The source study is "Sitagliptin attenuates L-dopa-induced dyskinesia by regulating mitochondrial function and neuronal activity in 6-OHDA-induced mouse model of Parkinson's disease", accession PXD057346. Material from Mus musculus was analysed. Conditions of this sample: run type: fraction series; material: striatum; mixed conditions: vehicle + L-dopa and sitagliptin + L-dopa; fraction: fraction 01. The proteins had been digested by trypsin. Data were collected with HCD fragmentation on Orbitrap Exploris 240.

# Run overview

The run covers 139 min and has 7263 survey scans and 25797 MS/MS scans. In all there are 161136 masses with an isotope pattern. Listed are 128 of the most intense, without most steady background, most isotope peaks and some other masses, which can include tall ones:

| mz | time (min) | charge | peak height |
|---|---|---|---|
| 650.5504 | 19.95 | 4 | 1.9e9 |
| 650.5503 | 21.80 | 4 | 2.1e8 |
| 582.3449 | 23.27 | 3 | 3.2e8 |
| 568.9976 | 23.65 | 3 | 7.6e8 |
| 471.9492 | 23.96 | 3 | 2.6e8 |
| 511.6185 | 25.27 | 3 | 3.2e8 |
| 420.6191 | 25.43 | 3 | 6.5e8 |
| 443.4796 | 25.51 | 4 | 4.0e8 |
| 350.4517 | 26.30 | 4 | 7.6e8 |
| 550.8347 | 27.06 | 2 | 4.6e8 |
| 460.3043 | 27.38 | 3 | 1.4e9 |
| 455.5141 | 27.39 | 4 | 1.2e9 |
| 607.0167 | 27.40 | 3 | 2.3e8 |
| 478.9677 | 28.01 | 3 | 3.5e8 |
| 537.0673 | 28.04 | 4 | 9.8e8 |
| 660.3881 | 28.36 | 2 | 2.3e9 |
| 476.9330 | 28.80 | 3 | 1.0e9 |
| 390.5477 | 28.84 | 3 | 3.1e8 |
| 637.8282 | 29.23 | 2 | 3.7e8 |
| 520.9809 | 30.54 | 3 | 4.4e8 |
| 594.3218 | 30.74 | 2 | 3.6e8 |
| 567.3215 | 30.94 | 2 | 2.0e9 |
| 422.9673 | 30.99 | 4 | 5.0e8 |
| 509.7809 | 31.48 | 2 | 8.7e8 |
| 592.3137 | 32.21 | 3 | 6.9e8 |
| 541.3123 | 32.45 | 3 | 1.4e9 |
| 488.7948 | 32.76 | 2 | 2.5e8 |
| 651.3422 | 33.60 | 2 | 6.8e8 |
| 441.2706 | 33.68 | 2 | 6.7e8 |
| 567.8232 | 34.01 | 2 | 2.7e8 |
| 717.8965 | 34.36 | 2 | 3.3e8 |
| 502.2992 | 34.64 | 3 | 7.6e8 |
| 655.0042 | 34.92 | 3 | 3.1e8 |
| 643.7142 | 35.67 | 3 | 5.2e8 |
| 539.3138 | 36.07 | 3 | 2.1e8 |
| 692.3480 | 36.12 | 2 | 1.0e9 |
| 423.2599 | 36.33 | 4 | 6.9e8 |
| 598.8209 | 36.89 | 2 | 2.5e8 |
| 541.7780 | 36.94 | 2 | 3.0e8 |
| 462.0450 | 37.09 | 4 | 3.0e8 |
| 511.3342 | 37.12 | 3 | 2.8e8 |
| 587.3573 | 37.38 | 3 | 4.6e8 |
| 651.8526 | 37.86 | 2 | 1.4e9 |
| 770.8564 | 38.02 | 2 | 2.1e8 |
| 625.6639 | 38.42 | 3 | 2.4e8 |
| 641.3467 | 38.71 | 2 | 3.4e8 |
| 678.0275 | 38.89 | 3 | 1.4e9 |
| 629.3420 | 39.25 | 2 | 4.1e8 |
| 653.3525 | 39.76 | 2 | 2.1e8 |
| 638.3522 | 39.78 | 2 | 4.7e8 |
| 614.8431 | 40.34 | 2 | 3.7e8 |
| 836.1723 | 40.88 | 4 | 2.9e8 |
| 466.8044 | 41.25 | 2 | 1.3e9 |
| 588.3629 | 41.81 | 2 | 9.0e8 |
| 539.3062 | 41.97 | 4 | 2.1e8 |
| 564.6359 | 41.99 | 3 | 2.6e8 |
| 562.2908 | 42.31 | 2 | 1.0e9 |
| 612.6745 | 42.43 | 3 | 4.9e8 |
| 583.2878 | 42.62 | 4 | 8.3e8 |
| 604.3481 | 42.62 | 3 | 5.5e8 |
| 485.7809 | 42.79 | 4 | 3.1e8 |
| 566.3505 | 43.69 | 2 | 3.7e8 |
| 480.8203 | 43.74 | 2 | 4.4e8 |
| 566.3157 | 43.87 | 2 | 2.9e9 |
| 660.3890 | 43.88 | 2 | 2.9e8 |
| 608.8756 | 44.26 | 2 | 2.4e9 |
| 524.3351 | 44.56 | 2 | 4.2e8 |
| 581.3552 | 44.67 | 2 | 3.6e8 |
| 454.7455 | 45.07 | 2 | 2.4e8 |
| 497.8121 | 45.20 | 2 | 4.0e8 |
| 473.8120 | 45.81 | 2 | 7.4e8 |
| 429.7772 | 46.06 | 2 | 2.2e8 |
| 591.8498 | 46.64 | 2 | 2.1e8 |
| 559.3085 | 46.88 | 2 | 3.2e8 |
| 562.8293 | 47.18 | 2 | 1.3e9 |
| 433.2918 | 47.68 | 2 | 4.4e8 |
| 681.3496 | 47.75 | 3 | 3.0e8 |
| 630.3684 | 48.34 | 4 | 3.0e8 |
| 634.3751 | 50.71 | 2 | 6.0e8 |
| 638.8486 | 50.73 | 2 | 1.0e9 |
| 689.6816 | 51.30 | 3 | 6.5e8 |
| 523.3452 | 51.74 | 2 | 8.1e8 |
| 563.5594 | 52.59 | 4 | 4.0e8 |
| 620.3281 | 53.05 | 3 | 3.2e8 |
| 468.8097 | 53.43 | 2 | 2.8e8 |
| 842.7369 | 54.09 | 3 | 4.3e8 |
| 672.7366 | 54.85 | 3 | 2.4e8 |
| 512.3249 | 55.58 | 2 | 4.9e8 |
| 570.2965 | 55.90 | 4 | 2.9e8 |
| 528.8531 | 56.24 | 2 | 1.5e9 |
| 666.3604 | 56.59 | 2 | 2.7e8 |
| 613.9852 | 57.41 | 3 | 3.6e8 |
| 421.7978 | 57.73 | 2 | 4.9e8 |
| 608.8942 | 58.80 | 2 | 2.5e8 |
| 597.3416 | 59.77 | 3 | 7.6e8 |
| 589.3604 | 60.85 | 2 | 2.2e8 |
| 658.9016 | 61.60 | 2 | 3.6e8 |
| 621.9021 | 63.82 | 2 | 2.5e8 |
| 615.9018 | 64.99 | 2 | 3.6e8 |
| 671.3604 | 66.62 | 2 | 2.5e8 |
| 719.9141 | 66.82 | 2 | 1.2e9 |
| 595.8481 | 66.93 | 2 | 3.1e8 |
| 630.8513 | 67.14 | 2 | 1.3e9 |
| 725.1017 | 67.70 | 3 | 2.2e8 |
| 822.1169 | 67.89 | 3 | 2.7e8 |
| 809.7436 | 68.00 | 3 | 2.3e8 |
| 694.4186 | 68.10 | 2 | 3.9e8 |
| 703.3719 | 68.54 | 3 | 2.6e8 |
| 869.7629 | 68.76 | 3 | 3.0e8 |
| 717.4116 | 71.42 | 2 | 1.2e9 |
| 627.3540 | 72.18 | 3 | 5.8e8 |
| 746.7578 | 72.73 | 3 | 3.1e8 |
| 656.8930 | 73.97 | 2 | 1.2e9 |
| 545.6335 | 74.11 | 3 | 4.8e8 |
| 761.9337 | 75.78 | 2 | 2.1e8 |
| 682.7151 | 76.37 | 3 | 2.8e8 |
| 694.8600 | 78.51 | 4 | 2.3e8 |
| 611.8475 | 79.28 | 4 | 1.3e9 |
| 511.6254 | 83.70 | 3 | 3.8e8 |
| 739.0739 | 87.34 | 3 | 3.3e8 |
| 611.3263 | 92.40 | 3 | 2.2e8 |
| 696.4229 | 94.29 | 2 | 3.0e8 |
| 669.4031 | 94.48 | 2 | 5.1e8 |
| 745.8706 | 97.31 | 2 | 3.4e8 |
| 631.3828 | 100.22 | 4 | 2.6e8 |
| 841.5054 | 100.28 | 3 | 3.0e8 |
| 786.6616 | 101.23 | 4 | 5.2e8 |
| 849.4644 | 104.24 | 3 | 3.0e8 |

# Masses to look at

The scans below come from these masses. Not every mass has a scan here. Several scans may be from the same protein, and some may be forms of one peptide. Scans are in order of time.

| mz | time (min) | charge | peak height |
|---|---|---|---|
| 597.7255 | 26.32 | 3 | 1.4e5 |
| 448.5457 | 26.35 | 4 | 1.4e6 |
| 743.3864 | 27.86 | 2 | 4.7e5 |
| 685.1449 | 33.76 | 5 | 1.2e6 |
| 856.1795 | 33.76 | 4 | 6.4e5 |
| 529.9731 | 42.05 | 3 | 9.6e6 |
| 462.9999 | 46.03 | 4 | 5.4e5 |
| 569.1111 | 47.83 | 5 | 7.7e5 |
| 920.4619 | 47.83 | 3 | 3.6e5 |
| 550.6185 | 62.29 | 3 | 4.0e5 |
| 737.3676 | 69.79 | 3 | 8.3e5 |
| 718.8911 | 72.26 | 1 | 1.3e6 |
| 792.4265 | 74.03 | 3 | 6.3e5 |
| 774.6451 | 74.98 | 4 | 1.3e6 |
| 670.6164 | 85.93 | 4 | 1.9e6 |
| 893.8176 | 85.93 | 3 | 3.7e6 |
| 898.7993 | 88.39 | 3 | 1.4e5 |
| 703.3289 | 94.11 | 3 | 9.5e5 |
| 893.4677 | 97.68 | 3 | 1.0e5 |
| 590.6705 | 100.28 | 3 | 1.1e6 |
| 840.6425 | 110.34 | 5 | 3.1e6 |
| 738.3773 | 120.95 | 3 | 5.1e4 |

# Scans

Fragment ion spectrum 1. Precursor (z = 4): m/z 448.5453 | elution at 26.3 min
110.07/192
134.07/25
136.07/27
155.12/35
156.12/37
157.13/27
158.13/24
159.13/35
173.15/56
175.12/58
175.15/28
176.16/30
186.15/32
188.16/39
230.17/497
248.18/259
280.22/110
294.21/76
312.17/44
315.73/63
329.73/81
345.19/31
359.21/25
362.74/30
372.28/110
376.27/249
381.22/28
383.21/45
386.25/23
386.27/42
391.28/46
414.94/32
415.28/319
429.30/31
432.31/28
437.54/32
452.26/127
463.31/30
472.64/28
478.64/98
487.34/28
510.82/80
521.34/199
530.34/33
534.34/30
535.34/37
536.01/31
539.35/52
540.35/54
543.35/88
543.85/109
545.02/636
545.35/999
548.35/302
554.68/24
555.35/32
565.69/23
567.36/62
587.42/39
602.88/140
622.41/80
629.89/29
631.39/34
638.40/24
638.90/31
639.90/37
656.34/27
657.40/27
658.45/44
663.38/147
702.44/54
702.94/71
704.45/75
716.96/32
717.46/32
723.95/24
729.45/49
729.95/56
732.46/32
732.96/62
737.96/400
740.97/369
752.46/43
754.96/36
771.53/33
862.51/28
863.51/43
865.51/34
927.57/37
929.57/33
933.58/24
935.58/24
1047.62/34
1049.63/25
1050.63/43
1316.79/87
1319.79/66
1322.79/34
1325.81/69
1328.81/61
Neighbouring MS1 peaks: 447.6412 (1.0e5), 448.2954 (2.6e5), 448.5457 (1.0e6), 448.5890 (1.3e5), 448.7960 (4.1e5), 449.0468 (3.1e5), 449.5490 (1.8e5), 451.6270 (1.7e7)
Peak identities: 376.27 is y1 +K(tmt) | 548.35 is y3 +TA | 663.38 is y4 +D | 510.82 is y5 2+ +K(tmt) | 567.36 is y6 2+ +I | 602.88 is y7 2+ +A | 587.42 is b1 +(tmt)-K(tmt) | 294.21 is b1 2+ | 658.45 is b2 +A | 329.73 is b2 2+ | 771.53 is b3 +I | 386.27 is b3 2+ | 622.41 is b5 2+ +K(tmt)D | 415.28 is b5 3+ | 472.64 is b7 3+ +TA | 429.30 is y2-H2O | 530.34 is y3-H2O | 657.40 is int. AIK(tmt)D | 230.17 is tag ion
Assignment: (tmt)-K(tmt)AIK(tmt)DTAK(tmt) 90%

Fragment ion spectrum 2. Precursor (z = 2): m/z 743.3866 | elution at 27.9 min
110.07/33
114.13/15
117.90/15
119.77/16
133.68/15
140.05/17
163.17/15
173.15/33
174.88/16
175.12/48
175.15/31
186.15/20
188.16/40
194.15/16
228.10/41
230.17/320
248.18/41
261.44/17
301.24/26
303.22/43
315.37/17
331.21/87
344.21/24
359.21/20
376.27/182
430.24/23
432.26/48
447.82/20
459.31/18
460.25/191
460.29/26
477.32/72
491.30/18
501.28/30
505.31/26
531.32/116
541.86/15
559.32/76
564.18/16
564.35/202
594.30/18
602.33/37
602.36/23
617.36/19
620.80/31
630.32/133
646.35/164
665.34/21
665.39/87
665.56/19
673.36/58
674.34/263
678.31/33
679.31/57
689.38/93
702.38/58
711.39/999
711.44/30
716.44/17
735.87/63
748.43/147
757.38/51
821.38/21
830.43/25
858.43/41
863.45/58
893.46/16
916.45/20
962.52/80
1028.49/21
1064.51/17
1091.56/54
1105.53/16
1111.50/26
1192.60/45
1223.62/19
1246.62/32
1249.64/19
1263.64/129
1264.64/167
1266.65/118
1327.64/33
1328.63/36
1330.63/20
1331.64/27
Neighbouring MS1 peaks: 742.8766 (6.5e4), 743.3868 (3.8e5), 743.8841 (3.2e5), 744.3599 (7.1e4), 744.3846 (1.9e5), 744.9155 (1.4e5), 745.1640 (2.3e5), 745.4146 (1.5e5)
Peak identities: 376.27 is y1 +K(tmt) | 477.32 is y2 +T | 564.35 is y3 +S | 665.39 is y4 +T | 331.21 is b1 +(tmt)-T | 460.25 is b2 +E | 559.32 is b3 +V | 674.34 is b4 +D | 821.38 is b5 +M(ox) | 459.31 is y2-H2O | 460.29 is y2-NH3 | 748.43 is y5-CH4SO | 863.45 is y6-CH4SO | 962.52 is y7-CH4SO | 1091.56 is y8-CH4SO | 757.38 is b5-CH4SO | 858.43 is b6-CH4SO | 303.22 is a1 | 432.26 is a2 | 531.32 is a3 | 646.35 is a4 | 711.39 is precursor-CH4SO 2+ | 230.17 is tag ion
Assignment: (tmt)-TEVDM(ox)TSTK(tmt) 99%

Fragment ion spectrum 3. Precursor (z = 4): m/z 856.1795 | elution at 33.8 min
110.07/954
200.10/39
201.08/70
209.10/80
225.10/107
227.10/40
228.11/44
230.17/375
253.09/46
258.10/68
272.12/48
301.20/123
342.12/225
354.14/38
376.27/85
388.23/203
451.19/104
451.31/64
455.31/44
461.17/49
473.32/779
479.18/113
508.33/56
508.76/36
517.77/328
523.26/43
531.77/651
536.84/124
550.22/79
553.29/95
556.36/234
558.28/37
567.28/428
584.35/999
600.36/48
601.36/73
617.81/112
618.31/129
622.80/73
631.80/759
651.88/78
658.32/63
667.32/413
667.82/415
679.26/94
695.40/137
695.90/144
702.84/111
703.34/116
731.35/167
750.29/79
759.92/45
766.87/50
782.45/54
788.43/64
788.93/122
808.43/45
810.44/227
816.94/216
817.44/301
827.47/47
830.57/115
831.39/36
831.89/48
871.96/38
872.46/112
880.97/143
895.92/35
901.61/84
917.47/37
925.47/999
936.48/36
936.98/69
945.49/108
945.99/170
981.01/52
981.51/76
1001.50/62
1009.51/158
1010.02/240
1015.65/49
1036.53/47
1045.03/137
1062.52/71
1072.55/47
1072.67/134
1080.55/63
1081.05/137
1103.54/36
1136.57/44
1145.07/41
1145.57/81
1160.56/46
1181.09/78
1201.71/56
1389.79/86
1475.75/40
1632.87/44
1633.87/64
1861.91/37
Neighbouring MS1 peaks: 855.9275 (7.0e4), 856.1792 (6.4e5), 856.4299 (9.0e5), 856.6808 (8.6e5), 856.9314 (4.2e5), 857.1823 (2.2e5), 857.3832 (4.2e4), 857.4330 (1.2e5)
Peak identities: 376.27 is y1 +K(tmt) | 473.32 is y2 +P | 830.57 is y3 +K(tmt) | 901.61 is y4 +A | 451.31 is y4 2+ | 1015.65 is y5 +N | 508.33 is y5 2+ | 1072.67 is y6 +G | 536.84 is y6 2+ | 1201.71 is y7 +E | 601.36 is y7 2+ | 651.88 is y8 2+ +T | 1389.79 is y9 +S | 695.40 is y9 2+ | 759.92 is y10 2+ +E | 788.43 is y11 2+ +G | 1632.87 is y12 +G | 816.94 is y12 2+ | 880.97 is y13 2+ +Q | 945.49 is y14 2+ +E | 981.01 is y15 2+ +A | 1009.51 is y16 2+ +G | 1045.03 is y17 2+ +A | 1080.55 is y18 2+ +A | 1145.07 is y19 2+ +E | 301.20 is b1 +(tmt)-A | 388.23 is b2 +S | 584.35 is b4 +PV | 810.44 is b6 +PE | 925.47 is b7 +D | 1062.52 is b8 +H | 531.77 is b8 2+ | 567.28 is b9 2+ +A | 631.80 is b10 2+ +E | 667.32 is b11 2+ +A | 702.84 is b12 2+ +A | 731.35 is b13 2+ +G | 766.87 is b14 2+ +A | 831.39 is b15 2+ +E | 455.31 is y2-H2O | 808.43 is y12-NH3 2+ | 871.96 is y13-H2O 2+ | 872.46 is y13-NH3 2+ | 936.48 is y14-H2O 2+ | 936.98 is y14-NH3 2+ | 1036.53 is y17-NH3 2+ | 558.28 is b9-H2O 2+ | 622.80 is b10-H2O 2+ | 658.32 is b11-H2O 2+ | 556.36 is a4 | 782.45 is a6 | 200.10 is int. AAG | 201.08 is int. AE | 209.10 is int. HA | 225.10 is int. DH-CO | 227.10 is int. PE | 253.09 is int. DH | 258.10 is int. EQ | 272.12 is int. AEA | 342.12 is int. PED | 479.18 is int. PEDH | 550.22 is int. PEDHA | 600.36 is int. GNAK(tmt) | 679.26 is int. PEDHAE | 110.07 is immonium H | 230.17 is tag ion | 667.82 is b11 2+ isotope | 695.90 is y9 2+ isotope | 703.34 is b12 2+ isotope | 788.93 is y11 2+ isotope | 817.44 is y12 2+ isotope | 831.89 is b15 2+ isotope | 945.99 is y14 2+ isotope | 981.51 is y15 2+ isotope | 1010.02 is y16 2+ isotope | 1081.05 is y18 2+ isotope | 1145.57 is y19 2+ isotope | 1633.87 is y12 isotope
Assignment: (tmt)-ASPVPEDHAEAAGAEQGGESTEGNAK(tmt)PK(tmt) 99%

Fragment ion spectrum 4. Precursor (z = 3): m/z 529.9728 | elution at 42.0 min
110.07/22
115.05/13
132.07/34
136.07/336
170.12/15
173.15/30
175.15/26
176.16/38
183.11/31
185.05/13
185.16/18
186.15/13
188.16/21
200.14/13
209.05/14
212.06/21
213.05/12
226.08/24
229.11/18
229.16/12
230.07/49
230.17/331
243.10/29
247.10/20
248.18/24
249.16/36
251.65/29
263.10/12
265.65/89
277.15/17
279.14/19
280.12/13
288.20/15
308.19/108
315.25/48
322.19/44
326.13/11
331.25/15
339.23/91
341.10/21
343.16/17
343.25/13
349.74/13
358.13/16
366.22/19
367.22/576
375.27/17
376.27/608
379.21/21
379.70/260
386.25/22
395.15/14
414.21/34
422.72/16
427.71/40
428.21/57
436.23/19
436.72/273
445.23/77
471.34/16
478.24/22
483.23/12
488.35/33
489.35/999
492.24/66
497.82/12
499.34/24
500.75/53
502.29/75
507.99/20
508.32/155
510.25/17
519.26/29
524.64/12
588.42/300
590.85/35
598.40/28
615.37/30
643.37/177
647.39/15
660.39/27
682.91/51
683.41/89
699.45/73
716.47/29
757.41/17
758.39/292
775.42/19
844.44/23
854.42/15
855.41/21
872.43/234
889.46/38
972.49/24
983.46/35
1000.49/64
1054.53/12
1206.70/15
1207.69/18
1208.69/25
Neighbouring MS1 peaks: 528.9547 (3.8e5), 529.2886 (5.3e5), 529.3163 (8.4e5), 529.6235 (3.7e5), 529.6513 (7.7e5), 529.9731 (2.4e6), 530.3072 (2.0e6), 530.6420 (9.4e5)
Peak identities: 376.27 is y1 +K(tmt) | 489.35 is y2 +I | 588.42 is y3 +V | 716.47 is y4 +Q | 367.22 is b1 +(tmt)-H | 265.65 is b2 2+ +Y | 643.37 is b3 +L | 322.19 is b3 2+ | 758.39 is b4 +D | 379.70 is b4 2+ | 872.43 is b5 +N | 436.72 is b5 2+ | 1000.49 is b6 +Q | 500.75 is b6 2+ | 471.34 is y2-H2O | 699.45 is y4-NH3 | 854.42 is b5-H2O | 855.41 is b5-NH3 | 427.71 is b5-H2O 2+ | 428.21 is b5-NH3 2+ | 983.46 is b6-NH3 | 492.24 is b6-NH3 2+ | 339.23 is a1 | 502.29 is a2 | 615.37 is a3 | 844.44 is a5 | 972.49 is a6 | 229.11 is int. LD | 230.07 is int. DN | 243.10 is int. NQ | 249.16 is int. YL-CO | 277.15 is int. YL | 343.16 is int. LDN | 358.13 is int. DNQ | 110.07 is immonium H | 136.07 is immonium Y | 230.17 is tag ion
Assignment: (tmt)-HYLDNQVIK(tmt) 99%

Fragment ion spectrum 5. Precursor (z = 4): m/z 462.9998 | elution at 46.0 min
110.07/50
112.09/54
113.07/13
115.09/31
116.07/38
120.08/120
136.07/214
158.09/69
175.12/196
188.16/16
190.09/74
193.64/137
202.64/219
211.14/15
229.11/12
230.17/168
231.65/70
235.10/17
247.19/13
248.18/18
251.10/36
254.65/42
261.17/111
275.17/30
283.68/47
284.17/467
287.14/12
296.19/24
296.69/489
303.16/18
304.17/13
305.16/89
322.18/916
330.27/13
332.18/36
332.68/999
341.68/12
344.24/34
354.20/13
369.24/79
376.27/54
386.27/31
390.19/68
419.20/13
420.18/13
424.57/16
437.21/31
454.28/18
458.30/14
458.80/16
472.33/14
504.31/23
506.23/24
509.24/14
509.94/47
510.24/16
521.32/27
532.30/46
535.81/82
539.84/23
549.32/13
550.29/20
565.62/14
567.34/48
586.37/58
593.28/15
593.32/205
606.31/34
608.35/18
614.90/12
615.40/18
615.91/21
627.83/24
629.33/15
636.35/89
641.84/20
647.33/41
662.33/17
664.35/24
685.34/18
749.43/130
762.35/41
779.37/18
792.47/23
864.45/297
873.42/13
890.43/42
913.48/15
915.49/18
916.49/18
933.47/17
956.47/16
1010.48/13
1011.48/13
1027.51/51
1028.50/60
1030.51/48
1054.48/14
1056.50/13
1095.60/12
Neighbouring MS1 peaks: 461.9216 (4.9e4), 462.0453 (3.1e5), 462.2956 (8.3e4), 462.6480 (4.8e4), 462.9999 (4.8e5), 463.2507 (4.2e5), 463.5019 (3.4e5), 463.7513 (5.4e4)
Peak identities: 175.12 is y1 +R | 322.18 is y2 +F | 437.21 is y3 +D | 550.29 is y4 +L | 454.28 is y5 2+ +K(tmt) | 535.81 is y6 2+ +Y | 593.32 is y7 2+ +D | 386.27 is b1 +(tmt)-R | 193.64 is b1 2+ | 549.32 is b2 +Y | 275.17 is b2 2+ | 664.35 is b3 +N(deam) | 332.68 is b3 2+ | 779.37 is b4 +D | 390.19 is b4 2+ | 509.94 is b8 3+ | 158.09 is y1-NH3 | 304.17 is y2-H2O | 305.16 is y2-NH3 | 419.20 is y3-H2O | 420.18 is y3-NH3 | 532.30 is b2-NH3 | 647.33 is b3-NH3 | 762.35 is b4-NH3 | 641.84 is b6-NH3 2+ | 229.11 is int. LD | 521.32 is int. YK(tmt) | 586.37 is int. K(tmt)LD | 636.35 is int. DYK(tmt) | 749.43 is int. DYK(tmt)L | 112.09 is immonium R-NH3 | 120.08 is immonium F | 136.07 is immonium Y | 230.17 is tag ion
Assignment: (tmt)-RYN(deam)DYK(tmt)LDFR 99%

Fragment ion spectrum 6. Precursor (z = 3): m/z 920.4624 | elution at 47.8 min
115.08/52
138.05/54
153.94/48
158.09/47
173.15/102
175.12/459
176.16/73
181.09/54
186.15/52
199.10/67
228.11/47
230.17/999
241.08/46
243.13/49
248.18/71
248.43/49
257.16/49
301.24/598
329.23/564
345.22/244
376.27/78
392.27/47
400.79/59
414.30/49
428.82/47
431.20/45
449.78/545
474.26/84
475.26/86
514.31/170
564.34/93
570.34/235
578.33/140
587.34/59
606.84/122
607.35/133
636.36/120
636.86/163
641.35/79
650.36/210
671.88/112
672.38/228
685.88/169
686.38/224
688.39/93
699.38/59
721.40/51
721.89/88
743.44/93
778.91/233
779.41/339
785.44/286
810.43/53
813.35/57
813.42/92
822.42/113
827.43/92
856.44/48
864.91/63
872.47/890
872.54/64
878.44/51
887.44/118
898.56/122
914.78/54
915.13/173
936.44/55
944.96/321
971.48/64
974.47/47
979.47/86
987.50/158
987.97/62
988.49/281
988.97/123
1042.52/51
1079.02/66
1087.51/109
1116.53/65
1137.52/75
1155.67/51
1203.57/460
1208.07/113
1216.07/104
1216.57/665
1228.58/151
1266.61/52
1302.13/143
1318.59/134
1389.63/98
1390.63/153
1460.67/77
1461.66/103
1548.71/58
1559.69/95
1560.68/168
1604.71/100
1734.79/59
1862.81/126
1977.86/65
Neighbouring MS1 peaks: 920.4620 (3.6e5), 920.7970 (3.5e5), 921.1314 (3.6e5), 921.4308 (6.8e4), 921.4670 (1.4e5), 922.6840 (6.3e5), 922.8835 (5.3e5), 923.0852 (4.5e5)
Peak identities: 175.12 is y1 +R | 345.22 is y3 +AV | 474.26 is y4 +E | 587.34 is y5 +I | 688.39 is y6 +T | 785.44 is y7 +P | 872.47 is y8 +S | 987.50 is y9 +D | 1116.53 is y10 +E | 1203.57 is y11 +S | 1318.59 is y12 +D | 1389.63 is y13 +A | 1460.67 is y14 +A | 1604.71 is y16 +GS | 1216.07 is y21 2+ | 329.23 is b1 +(tmt)-V | 392.27 is b3 2+ +PK(tmt) | 898.56 is b4 +D | 449.78 is b4 2+ | 514.31 is b5 2+ +E | 578.33 is b6 2+ +Q | 606.84 is b7 2+ +G | 650.36 is b8 2+ +S | 685.88 is b9 2+ +A | 721.40 is b10 2+ +A | 778.91 is b11 2+ +D | 822.42 is b12 2+ +S | 987.97 is b15 2+ +EDS | 1208.07 is b19 2+ | 158.09 is y1-NH3 | 257.16 is y2-NH3 | 641.35 is b8-H2O 2+ | 813.42 is b12-H2O 2+ | 878.44 is b13-NH3 2+ | 979.47 is b15-NH3 2+ | 301.24 is a1 | 914.78 is precursor-NH3 3+ | 181.09 is int. PT-H2O | 199.10 is int. PT | 243.13 is int. IE | 570.34 is int. PK(tmt)D | 699.38 is int. PK(tmt)DE | 827.43 is int. PK(tmt)DEQ | 230.17 is tag ion | 607.35 is b7 2+ isotope | 686.38 is b9 2+ isotope | 721.89 is b10 2+ isotope | 779.41 is b11 2+ isotope | 1390.63 is y13 isotope | 1461.66 is y14 isotope
Assignment: (tmt)-VPK(tmt)DEQGSAADSEDSPTIEAVR 99%

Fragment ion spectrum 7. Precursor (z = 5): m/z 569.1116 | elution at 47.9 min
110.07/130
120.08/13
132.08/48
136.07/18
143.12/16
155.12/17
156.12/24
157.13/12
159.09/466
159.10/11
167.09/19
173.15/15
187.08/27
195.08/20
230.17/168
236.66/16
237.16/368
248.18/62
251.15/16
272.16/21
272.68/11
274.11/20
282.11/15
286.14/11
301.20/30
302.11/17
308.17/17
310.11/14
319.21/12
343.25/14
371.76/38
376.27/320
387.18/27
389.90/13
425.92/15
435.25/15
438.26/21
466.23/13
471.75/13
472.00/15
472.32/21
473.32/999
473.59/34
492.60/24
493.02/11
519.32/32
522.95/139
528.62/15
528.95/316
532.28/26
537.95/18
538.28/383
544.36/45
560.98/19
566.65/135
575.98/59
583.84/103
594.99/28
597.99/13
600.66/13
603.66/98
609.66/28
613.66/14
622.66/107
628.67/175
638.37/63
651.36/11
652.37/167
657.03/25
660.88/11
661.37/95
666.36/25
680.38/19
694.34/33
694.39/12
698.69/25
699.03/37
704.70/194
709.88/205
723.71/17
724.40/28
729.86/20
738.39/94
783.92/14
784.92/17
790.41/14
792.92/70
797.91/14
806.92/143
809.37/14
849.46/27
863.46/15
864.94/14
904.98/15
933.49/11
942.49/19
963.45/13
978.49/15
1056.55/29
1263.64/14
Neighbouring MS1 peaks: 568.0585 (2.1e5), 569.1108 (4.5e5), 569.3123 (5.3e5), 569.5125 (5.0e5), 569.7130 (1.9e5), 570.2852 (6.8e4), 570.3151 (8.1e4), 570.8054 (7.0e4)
Peak identities: 376.27 is y1 +K(tmt) | 473.32 is y2 +P | 237.16 is y2 2+ | 544.36 is y3 +A | 272.68 is y3 2+ | 301.20 is b1 +(tmt)-A | 438.26 is b2 +H | 680.38 is b4 +EL | 519.32 is b5 2+ +K(tmt) | 583.84 is b6 2+ +E | 652.37 is b7 2+ +H | 435.25 is b7 3+ | 709.88 is b8 2+ +N(deam) | 473.59 is b8 3+ | 738.39 is b9 2+ +G | 492.60 is b9 3+ | 806.92 is b10 2+ +H | 538.28 is b10 3+ | 863.46 is b11 2+ +I | 575.98 is b11 3+ | 609.66 is b12 3+ +T | 942.49 is b13 2+ +G | 628.67 is b13 3+ | 666.36 is b14 3+ +I | 1056.55 is b15 2+ +D | 704.70 is b15 3+ | 790.41 is b17 3+ +WA | 797.91 is b10-H2O 2+ | 904.98 is b12-H2O 2+ | 933.49 is b13-H2O 2+ | 167.09 is int. GH-CO | 195.08 is int. GH | 251.15 is int. HI | 272.16 is int. ITG | 274.11 is int. DW-CO | 286.14 is int. GID | 302.11 is int. DW | 308.17 is int. GHI | 310.11 is int. HN(deam)G | 387.18 is int. TGID | 110.07 is immonium H | 159.09 is immonium W | 230.17 is tag ion
Assignment: (tmt)-AHELK(tmt)EHN(deam)GHITGIDWAPK(tmt) 99%

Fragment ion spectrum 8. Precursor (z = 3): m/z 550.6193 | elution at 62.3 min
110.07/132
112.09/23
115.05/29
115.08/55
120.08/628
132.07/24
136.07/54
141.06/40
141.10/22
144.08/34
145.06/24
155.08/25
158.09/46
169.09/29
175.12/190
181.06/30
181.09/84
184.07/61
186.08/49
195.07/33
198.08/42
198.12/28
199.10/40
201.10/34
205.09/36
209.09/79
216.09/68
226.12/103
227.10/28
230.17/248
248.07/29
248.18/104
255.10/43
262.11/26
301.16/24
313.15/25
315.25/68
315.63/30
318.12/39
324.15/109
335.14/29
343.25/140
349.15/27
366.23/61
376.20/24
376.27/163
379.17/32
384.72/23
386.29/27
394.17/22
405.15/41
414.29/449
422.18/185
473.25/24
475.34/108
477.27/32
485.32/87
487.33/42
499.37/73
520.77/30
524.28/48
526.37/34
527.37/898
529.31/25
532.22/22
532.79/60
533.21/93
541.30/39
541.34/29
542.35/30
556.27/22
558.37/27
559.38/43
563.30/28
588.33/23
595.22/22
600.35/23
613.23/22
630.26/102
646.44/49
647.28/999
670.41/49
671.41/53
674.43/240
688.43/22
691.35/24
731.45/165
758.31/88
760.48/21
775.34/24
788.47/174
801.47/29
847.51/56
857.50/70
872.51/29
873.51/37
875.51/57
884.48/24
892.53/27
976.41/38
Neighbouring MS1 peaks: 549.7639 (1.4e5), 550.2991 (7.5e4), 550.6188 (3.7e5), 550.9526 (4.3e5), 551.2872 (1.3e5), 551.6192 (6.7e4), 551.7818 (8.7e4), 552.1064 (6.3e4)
Peak identities: 175.12 is y1 +R | 335.14 is y2 +C(cam) | 422.18 is y3 +S | 647.28 is y5 +PQ | 324.15 is y5 2+ | 775.34 is y6 +Q | 976.41 is y9 +GGS | 343.25 is b1 +(tmt)-I | 414.29 is b2 +A | 527.37 is b3 +L | 674.43 is b4 +F | 731.45 is b5 +G | 788.47 is b6 +G | 875.51 is b7 +S | 158.09 is y1-NH3 | 318.12 is y2-NH3 | 405.15 is y3-NH3 | 532.22 is y4-H2O | 533.21 is y4-NH3 | 630.26 is y5-NH3 | 315.63 is y5-NH3 2+ | 758.31 is y6-NH3 | 379.17 is y6-H2O 2+ | 857.50 is b7-H2O | 315.25 is a1 | 386.29 is a2 | 499.37 is a3 | 646.44 is a4 | 760.48 is a6 | 847.51 is a7 | 115.05 is int. GG | 145.06 is int. GS | 198.08 is int. SQ-H2O | 198.12 is int. QP-CO | 205.09 is int. FG | 216.09 is int. SQ | 226.12 is int. QP | 248.07 is int. SC(cam) | 262.11 is int. FGG | 313.15 is int. SQP | 349.15 is int. FGGS | 112.09 is immonium R-NH3 | 120.08 is immonium F | 230.17 is tag ion
Assignment: (tmt)-IALFGGSQPQSC(cam)R 99%

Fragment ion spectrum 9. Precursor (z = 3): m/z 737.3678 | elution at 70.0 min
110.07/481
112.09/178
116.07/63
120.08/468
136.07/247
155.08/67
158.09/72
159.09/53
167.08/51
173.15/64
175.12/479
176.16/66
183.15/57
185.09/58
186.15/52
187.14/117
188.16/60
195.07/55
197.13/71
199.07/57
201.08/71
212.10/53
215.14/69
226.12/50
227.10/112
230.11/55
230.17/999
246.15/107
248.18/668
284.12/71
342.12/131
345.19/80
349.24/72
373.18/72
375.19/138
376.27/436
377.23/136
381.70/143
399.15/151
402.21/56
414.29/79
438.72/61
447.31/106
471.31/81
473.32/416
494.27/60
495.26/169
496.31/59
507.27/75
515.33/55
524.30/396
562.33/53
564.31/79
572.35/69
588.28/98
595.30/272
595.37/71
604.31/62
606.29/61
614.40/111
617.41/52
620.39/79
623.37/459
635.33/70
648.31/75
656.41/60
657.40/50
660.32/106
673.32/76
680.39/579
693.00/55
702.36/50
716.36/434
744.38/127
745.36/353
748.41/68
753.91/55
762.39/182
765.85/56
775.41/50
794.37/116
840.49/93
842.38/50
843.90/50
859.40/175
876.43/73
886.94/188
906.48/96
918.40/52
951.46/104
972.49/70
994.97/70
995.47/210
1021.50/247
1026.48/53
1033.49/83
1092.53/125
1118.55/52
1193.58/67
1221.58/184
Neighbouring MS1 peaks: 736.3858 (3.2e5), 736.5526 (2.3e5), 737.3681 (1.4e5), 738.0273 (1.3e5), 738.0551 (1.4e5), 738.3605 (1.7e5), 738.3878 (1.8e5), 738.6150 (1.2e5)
Peak identities: 175.12 is y1 +R | 494.27 is y3 +YR | 762.39 is y6 +PGN | 381.70 is y6 2+ | 876.43 is y7 +N | 438.72 is y7 2+ | 495.26 is y8 2+ +I | 1118.55 is y9 +E | 595.30 is y10 2+ +A | 765.85 is y13 2+ +PED | 794.37 is y14 2+ +G | 843.90 is y15 2+ +V | 377.23 is b1 +(tmt)-F | 524.30 is b2 +F | 623.37 is b3 +V | 680.39 is b4 +G | 906.48 is b6 +PE | 1021.50 is b7 +D | 1092.53 is b8 +A | 1221.58 is b9 +E | 158.09 is y1-NH3 | 648.31 is y5-NH3 | 745.36 is y6-NH3 | 373.18 is y6-NH3 2+ | 859.40 is y7-NH3 | 972.49 is y8-NH3 | 349.24 is a1 | 496.31 is a2 | 595.37 is a3 | 1193.58 is a9 | 284.12 is int. GPE | 342.12 is int. PED | 399.15 is int. GPED | 588.28 is int. PGNYR | 112.09 is immonium R-NH3 | 120.08 is immonium F | 136.07 is immonium Y | 230.17 is tag ion
Assignment: (tmt)-FFVGPEDAEINPGNYRR 99%

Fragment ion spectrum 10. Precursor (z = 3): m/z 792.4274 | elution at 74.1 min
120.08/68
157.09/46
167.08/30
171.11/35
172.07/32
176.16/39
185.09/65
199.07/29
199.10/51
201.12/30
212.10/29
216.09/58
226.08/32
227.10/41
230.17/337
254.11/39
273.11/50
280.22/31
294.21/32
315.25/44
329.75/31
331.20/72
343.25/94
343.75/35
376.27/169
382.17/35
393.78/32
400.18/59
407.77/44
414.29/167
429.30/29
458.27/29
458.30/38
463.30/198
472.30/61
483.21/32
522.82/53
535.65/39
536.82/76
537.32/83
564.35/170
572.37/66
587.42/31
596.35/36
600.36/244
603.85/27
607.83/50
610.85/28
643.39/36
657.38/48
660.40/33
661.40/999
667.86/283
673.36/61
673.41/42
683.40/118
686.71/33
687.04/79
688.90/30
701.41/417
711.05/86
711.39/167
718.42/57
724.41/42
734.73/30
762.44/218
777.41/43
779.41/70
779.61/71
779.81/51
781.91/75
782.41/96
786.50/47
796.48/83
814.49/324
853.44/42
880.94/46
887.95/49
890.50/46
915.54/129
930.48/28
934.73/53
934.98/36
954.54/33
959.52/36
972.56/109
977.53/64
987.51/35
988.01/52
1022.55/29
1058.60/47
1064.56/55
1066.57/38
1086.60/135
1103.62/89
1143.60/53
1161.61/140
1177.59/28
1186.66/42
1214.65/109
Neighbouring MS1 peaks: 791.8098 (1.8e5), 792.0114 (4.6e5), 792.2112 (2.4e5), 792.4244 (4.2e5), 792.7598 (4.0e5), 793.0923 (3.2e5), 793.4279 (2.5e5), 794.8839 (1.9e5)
Peak identities: 376.27 is y1 +K(tmt) | 463.30 is y2 +S | 564.35 is y3 +T | 661.40 is y4 +P | 331.20 is y4 2+ | 762.44 is y5 +T | 890.50 is y6 +Q | 977.53 is y7 +S | 1064.56 is y8 +S | 1161.61 is y9 +P | 343.25 is b1 +(tmt)-L | 414.29 is b2 +A | 600.36 is b3 +W | 701.41 is b4 +T | 814.49 is b5 +L | 915.54 is b6 +T | 972.56 is b7 +G | 1086.60 is b8 +N | 1214.65 is b9 +Q | 643.39 is y4-H2O | 959.52 is y7-H2O | 1143.60 is y9-H2O | 683.40 is b4-H2O | 796.48 is b5-H2O | 954.54 is b7-H2O | 315.25 is a1 | 572.37 is a3 | 673.41 is a4 | 1058.60 is a8 | 1186.66 is a9 | 157.09 is int. PS-CO | 167.08 is int. PS-H2O | 171.11 is int. TP-CO | 172.07 is int. GN | 185.09 is int. PS | 199.10 is int. TP | 216.09 is int. SQ | 273.11 is int. TGN | 400.18 is int. QPSS | 230.17 is tag ion
Assignment: (tmt)-LAWTLTGNQPSSQTPTSK(tmt) 99%

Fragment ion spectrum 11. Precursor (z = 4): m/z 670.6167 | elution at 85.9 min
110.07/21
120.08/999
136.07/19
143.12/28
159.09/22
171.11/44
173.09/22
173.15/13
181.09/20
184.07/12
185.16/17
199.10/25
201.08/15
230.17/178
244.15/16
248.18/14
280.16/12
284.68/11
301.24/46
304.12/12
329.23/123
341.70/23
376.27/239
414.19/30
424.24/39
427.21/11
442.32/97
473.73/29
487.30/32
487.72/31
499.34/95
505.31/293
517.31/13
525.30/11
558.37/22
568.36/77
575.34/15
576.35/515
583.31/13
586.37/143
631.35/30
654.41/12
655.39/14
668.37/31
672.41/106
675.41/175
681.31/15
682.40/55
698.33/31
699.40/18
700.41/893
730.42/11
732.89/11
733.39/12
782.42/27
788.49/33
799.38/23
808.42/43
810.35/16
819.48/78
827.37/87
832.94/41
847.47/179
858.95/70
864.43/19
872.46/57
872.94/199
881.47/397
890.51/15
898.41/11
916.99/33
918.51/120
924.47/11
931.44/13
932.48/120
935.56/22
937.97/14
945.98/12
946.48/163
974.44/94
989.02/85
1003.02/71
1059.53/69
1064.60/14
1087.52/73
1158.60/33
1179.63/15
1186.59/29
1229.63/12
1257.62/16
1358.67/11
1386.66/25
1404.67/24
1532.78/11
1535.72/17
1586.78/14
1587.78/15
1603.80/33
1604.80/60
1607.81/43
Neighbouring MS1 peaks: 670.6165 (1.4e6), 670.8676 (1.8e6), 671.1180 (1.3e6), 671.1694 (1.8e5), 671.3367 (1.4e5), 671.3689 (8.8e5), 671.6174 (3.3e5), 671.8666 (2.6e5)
Peak identities: 376.27 is y1 +K(tmt) | 505.31 is y2 +E | 576.35 is y3 +A | 675.41 is y4 +V | 788.49 is y5 +L | 935.56 is y6 +F | 1064.60 is y7 +E | 1179.63 is y8 +D | 668.37 is y9 2+ +R | 732.89 is y10 2+ +E | 782.42 is y11 2+ +V | 832.94 is y12 2+ +T | 881.47 is y13 2+ +P | 916.99 is y14 2+ +A | 329.23 is b1 +(tmt)-V | 442.32 is b2 +I | 499.34 is b3 +G | 586.37 is b4 +S | 700.41 is b5 +N | 847.47 is b6 +F | 918.51 is b7 +A | 808.42 is b13 2+ | 872.94 is b14 2+ +E | 946.48 is b15 2+ +F | 1003.02 is b16 2+ +L | 487.30 is y2-H2O | 244.15 is y2-H2O 2+ | 280.16 is y3-NH3 2+ | 872.46 is y13-H2O 2+ | 568.36 is b4-H2O | 682.40 is b5-H2O | 864.43 is b14-NH3 2+ | 937.97 is b15-NH3 2+ | 301.24 is a1 | 558.37 is a4 | 672.41 is a5 | 819.48 is a6 | 890.51 is a7 | 143.12 is int. IG-CO | 171.11 is int. IG | 173.09 is int. AE-CO | 181.09 is int. PT-H2O | 199.10 is int. PT | 201.08 is int. AE | 427.21 is int. PTVE | 583.31 is int. PTVER | 698.33 is int. PTVERD | 120.08 is immonium F | 230.17 is tag ion | 733.39 is y10 2+ isotope
Assignment: (tmt)-VIGSNFAPTVERDEFLVAEK(tmt) 99%

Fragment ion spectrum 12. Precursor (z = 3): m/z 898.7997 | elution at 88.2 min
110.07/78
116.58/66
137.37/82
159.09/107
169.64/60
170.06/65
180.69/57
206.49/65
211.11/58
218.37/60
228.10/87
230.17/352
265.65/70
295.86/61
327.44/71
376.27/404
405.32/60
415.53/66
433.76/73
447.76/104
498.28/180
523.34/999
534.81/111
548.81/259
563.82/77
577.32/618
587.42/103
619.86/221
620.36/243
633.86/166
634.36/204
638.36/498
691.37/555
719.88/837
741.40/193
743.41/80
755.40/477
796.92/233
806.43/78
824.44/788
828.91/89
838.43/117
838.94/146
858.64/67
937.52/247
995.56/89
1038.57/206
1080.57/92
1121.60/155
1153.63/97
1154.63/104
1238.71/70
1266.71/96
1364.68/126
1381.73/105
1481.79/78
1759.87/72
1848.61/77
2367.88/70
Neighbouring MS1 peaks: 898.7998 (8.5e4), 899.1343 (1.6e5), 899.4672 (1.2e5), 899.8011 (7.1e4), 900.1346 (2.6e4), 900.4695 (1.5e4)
Peak identities: 376.27 is y1 +K(tmt) | 523.34 is y2 +F | 638.36 is y3 +D | 824.44 is y4 +W | 937.52 is y5 +I | 1038.57 is y6 +T | 587.42 is b1 +(tmt)-K(tmt) | 447.76 is b3 2+ +FC(cam) | 995.56 is b4 +T | 498.28 is b4 2+ | 548.81 is b5 2+ +T | 1153.63 is b6 +G | 577.32 is b6 2+ | 1266.71 is b7 +I | 633.86 is b7 2+ | 1381.73 is b8 +D | 691.37 is b8 2+ | 719.88 is b9 2+ +G | 755.40 is b10 2+ +A | 828.91 is b11 2+ +M(ox) | 806.43 is y4-H2O | 1121.60 is y7-CH4SO | 1364.68 is y10-CH4SO | 1238.71 is a7 | 159.09 is immonium W | 230.17 is tag ion | 634.36 is b7 2+ isotope | 1154.63 is b6 isotope
Assignment: (tmt)-K(tmt)FC(cam)TTGIDGAM(ox)TIWDFK(tmt) 99%

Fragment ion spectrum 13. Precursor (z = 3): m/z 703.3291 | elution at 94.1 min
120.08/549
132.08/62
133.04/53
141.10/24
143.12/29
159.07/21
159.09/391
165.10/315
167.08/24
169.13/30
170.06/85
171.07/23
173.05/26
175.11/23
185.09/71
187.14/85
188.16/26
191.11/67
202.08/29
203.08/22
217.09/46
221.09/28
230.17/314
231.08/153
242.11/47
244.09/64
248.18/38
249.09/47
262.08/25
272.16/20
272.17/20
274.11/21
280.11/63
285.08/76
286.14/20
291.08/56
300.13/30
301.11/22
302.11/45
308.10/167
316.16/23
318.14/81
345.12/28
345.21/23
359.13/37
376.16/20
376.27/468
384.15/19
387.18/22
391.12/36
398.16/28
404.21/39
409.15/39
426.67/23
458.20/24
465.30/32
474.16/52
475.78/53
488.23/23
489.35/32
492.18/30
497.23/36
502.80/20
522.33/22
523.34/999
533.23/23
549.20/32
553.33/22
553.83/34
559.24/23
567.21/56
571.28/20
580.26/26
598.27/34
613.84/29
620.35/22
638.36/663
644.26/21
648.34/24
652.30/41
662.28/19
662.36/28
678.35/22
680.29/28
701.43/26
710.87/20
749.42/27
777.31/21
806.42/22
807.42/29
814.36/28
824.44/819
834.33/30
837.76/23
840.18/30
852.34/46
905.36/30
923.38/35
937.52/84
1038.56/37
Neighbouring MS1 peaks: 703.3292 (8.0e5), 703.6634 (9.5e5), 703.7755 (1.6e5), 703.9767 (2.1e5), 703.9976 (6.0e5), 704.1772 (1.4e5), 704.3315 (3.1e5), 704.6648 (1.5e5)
Against scan 12, the neutral mass is about 586.41 Da lighter. The peaks in common include that scan's y1, y2, y3, y4, y5 and y6. Shifted by that mass: scan 12's b4 to 409.15 (b3 here), b6 to 567.21 (b5 here), b7 to 680.29 (b6 here).
Peak identities: 376.27 is y1 +K(tmt) | 523.34 is y2 +F | 638.36 is y3 +D | 824.44 is y4 +W | 937.52 is y5 +I | 1038.56 is y6 +T | 308.10 is b2 +FC(cam) | 409.15 is b3 +T | 567.21 is b5 +TG | 680.29 is b6 +I | 852.34 is b8 +DG | 923.38 is b9 +A | 620.35 is y3-H2O | 806.42 is y4-H2O | 807.42 is y4-NH3 | 404.21 is y4-NH3 2+ | 492.18 is b4-H2O | 549.20 is b5-H2O | 662.28 is b6-H2O | 777.31 is b7-H2O | 834.33 is b8-H2O | 905.36 is b9-H2O | 280.11 is a2 | 652.30 is a6 | 159.07 is int. TG | 173.05 is int. DG | 221.09 is int. M(ox)T-CO | 231.08 is int. M(ox)T-H2O | 244.09 is int. DGA | 249.09 is int. M(ox)T | 262.08 is int. C(cam)T | 272.16 is int. TGI | 274.11 is int. WD-CO | 286.14 is int. GID | 302.11 is int. WD | 387.18 is int. TGID | 391.12 is int. DGAM(ox) | 120.08 is immonium F | 133.04 is immonium C(cam) | 159.09 is immonium W | 230.17 is tag ion
Assignment: FC(cam)TTGIDGAM(ox)TIWDFK(tmt) 99%

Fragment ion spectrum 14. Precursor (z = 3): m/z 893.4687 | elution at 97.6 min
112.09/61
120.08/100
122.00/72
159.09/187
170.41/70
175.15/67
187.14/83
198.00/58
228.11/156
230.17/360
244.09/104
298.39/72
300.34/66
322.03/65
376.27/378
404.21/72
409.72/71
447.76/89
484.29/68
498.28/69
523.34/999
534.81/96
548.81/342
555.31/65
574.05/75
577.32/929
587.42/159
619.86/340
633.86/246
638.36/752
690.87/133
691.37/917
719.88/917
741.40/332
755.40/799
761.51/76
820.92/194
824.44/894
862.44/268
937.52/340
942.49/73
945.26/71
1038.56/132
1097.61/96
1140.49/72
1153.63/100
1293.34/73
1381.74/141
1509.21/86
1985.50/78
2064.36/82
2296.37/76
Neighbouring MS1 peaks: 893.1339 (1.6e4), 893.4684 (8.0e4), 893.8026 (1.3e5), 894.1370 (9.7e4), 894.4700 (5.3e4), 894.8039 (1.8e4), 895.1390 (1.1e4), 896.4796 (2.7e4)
Compared with scan 12, the neutral mass is about 15.99 Da lighter. Shared peaks include scan 12's b9 2+, b10 2+, y1, y2, y3, y4, y5 and y6. Moved by the same mass, divided by the ion's charge: that scan's b11 2+ to 820.92.
Peak identities: 376.27 is y1 +K(tmt) | 523.34 is y2 +F | 638.36 is y3 +D | 824.44 is y4 +W | 937.52 is y5 +I | 1038.56 is y6 +T | 587.42 is b1 +(tmt)-K(tmt) | 447.76 is b3 2+ +FC(cam) | 498.28 is b4 2+ +T | 548.81 is b5 2+ +T | 1153.63 is b6 +G | 577.32 is b6 2+ | 633.86 is b7 2+ +I | 1381.74 is b8 +D | 691.37 is b8 2+ | 719.88 is b9 2+ +G | 755.40 is b10 2+ +A | 820.92 is b11 2+ +M | 404.21 is y4-NH3 2+ | 862.44 is b12-H2O 2+ | 244.09 is int. DGA | 120.08 is immonium F | 159.09 is immonium W | 230.17 is tag ion
Assignment: (tmt)-K(tmt)FC(cam)TTGIDGAMTIWDFK(tmt) 99%

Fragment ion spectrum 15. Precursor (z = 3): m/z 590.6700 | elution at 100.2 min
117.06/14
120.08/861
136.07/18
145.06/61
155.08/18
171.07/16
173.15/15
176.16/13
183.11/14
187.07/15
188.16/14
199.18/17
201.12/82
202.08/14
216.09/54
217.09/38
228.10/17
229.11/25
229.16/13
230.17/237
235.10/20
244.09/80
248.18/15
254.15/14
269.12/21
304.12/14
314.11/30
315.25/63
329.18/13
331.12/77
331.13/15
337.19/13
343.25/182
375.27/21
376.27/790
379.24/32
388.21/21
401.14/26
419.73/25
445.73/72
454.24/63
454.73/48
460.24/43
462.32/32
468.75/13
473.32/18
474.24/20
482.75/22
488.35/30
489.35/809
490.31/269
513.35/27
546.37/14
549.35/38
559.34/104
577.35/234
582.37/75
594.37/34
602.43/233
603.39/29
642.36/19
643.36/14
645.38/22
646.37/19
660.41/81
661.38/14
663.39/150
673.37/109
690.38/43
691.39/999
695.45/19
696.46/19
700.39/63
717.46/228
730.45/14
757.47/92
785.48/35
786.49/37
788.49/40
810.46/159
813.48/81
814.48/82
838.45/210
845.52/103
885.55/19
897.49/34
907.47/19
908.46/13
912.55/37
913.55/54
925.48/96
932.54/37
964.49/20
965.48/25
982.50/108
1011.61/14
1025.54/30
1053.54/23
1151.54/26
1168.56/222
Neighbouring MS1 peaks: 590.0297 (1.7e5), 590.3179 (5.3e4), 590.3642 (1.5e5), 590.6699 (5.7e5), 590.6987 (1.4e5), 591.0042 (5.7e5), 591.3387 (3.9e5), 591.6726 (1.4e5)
Peak identities: 376.27 is y1 +K(tmt) | 489.35 is y2 +L | 602.43 is y3 +L | 717.46 is y4 +D | 788.49 is y5 +A | 845.52 is y6 +G | 932.54 is y7 +S | 343.25 is b1 +(tmt)-L | 490.31 is b2 +F | 577.35 is b3 +S | 691.39 is b4 +N | 838.45 is b5 +F | 925.48 is b6 +S | 982.50 is b7 +G | 1053.54 is b8 +A | 1168.56 is b9 +D | 559.34 is b3-H2O | 673.37 is b4-H2O | 907.47 is b6-H2O | 908.46 is b6-NH3 | 964.49 is b7-H2O | 965.48 is b7-NH3 | 1151.54 is b9-NH3 | 315.25 is a1 | 462.32 is a2 | 549.35 is a3 | 663.39 is a4 | 810.46 is a5 | 897.49 is a6 | 1025.54 is a8 | 117.06 is int. SG-CO | 145.06 is int. SG | 187.07 is int. AD | 201.12 is int. DL-CO | 202.08 is int. SN | 216.09 is int. SGA | 217.09 is int. FS-H2O | 229.11 is int. DL | 235.10 is int. FS | 244.09 is int. GAD | 331.12 is int. SGAD | 120.08 is immonium F | 230.17 is tag ion
Assignment: (tmt)-LFSNFSGADLLK(tmt) 99%

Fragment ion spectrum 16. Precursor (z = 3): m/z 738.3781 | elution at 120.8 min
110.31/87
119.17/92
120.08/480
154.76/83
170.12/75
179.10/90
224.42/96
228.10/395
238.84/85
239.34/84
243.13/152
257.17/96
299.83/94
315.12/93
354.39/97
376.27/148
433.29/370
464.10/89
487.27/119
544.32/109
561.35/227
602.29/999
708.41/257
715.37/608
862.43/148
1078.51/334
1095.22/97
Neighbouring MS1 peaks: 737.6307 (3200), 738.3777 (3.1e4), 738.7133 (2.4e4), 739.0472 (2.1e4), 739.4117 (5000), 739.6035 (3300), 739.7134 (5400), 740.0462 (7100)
Peak identities: 376.27 is y1 +K(tmt) | 433.29 is y2 +G | 561.35 is y3 +Q | 708.41 is y4 +F | 487.27 is b3 +(tmt)-DAA | 602.29 is b4 +D | 715.37 is b5 +L | 862.43 is b6 +F | 1078.51 is b8 +TD | 544.32 is y3-NH3 | 243.13 is int. LE | 315.12 is int. ENA | 120.08 is immonium F
Assignment: (tmt)-DAADLFTDLENAFQGK(tmt) 99%

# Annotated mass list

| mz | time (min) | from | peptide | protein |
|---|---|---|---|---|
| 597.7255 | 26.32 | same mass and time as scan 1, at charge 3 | (tmt)-K(tmt)AIK(tmt)DTAK(tmt) | Sfxn4 |
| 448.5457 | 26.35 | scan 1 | (tmt)-K(tmt)AIK(tmt)DTAK(tmt) | Sfxn4 |
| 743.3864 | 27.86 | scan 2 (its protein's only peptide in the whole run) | (tmt)-TEVDM(ox)TSTK(tmt) | Lurap1 (rests on one peptide) |
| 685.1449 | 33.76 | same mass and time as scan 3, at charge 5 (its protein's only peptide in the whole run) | (tmt)-ASPVPEDHAEAAGAEQGGESTEGNAK(tmt)PK(tmt) | Ogfrl1 (rests on one peptide) |
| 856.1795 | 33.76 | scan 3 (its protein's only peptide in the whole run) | (tmt)-ASPVPEDHAEAAGAEQGGESTEGNAK(tmt)PK(tmt) | Ogfrl1 (rests on one peptide) |
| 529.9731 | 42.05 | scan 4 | (tmt)-HYLDNQVIK(tmt) | Sfxn4 |
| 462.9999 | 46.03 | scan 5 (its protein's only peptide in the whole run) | (tmt)-RYN(deam)DYK(tmt)LDFR | Srrt (rests on one peptide) |
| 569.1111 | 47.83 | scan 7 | (tmt)-AHELK(tmt)EHN(deam)GHITGIDWAPK(tmt) | Arpc1a |
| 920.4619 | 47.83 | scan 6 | (tmt)-VPK(tmt)DEQGSAADSEDSPTIEAVR | Alad |
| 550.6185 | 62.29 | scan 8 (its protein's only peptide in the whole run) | (tmt)-IALFGGSQPQSC(cam)R | Klhl7 (rests on one peptide) |
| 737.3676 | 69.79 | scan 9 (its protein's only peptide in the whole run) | (tmt)-FFVGPEDAEINPGNYRR | Ppip5k2 (rests on one peptide) |
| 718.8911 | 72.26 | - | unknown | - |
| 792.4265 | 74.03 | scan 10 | (tmt)-LAWTLTGNQPSSQTPTSK(tmt) | Tubgcp3 |
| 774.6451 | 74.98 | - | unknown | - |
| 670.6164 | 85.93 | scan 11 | (tmt)-VIGSNFAPTVERDEFLVAEK(tmt) | Tubgcp3 |
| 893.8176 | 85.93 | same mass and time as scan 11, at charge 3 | (tmt)-VIGSNFAPTVERDEFLVAEK(tmt) | Tubgcp3 |
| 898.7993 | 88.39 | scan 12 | (tmt)-K(tmt)FC(cam)TTGIDGAM(ox)TIWDFK(tmt) | Arpc1a |
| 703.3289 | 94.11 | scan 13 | FC(cam)TTGIDGAM(ox)TIWDFK(tmt) | Arpc1a |
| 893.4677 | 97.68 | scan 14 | (tmt)-K(tmt)FC(cam)TTGIDGAMTIWDFK(tmt) | Arpc1a |
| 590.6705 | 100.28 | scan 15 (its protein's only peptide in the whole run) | (tmt)-LFSNFSGADLLK(tmt) | Ubp1 (rests on one peptide) |
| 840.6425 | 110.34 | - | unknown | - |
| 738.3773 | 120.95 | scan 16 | (tmt)-DAADLFTDLENAFQGK(tmt) | Tubgcp3 |

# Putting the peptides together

- Scans 1 and 4: 2 peptides of Sideroflexin-4 (Sfxn4, Q925N1). These scans cover residues 54-62 and 220-227 of its 313 residues.
- Scans 7, 12, 13 and 14: 3 peptides of Actin-related protein 2/3 complex subunit 1A (Arpc1a, Q9R0Q6). These scans cover residues 45-63 and 342-358 of its 370 residues.
- Scans 10, 11 and 16: 3 peptides of Gamma-tubulin complex component 3 (Tubgcp3, P58854). These scans cover residues 38-57, 201-218 and 516-531 of its 905 residues.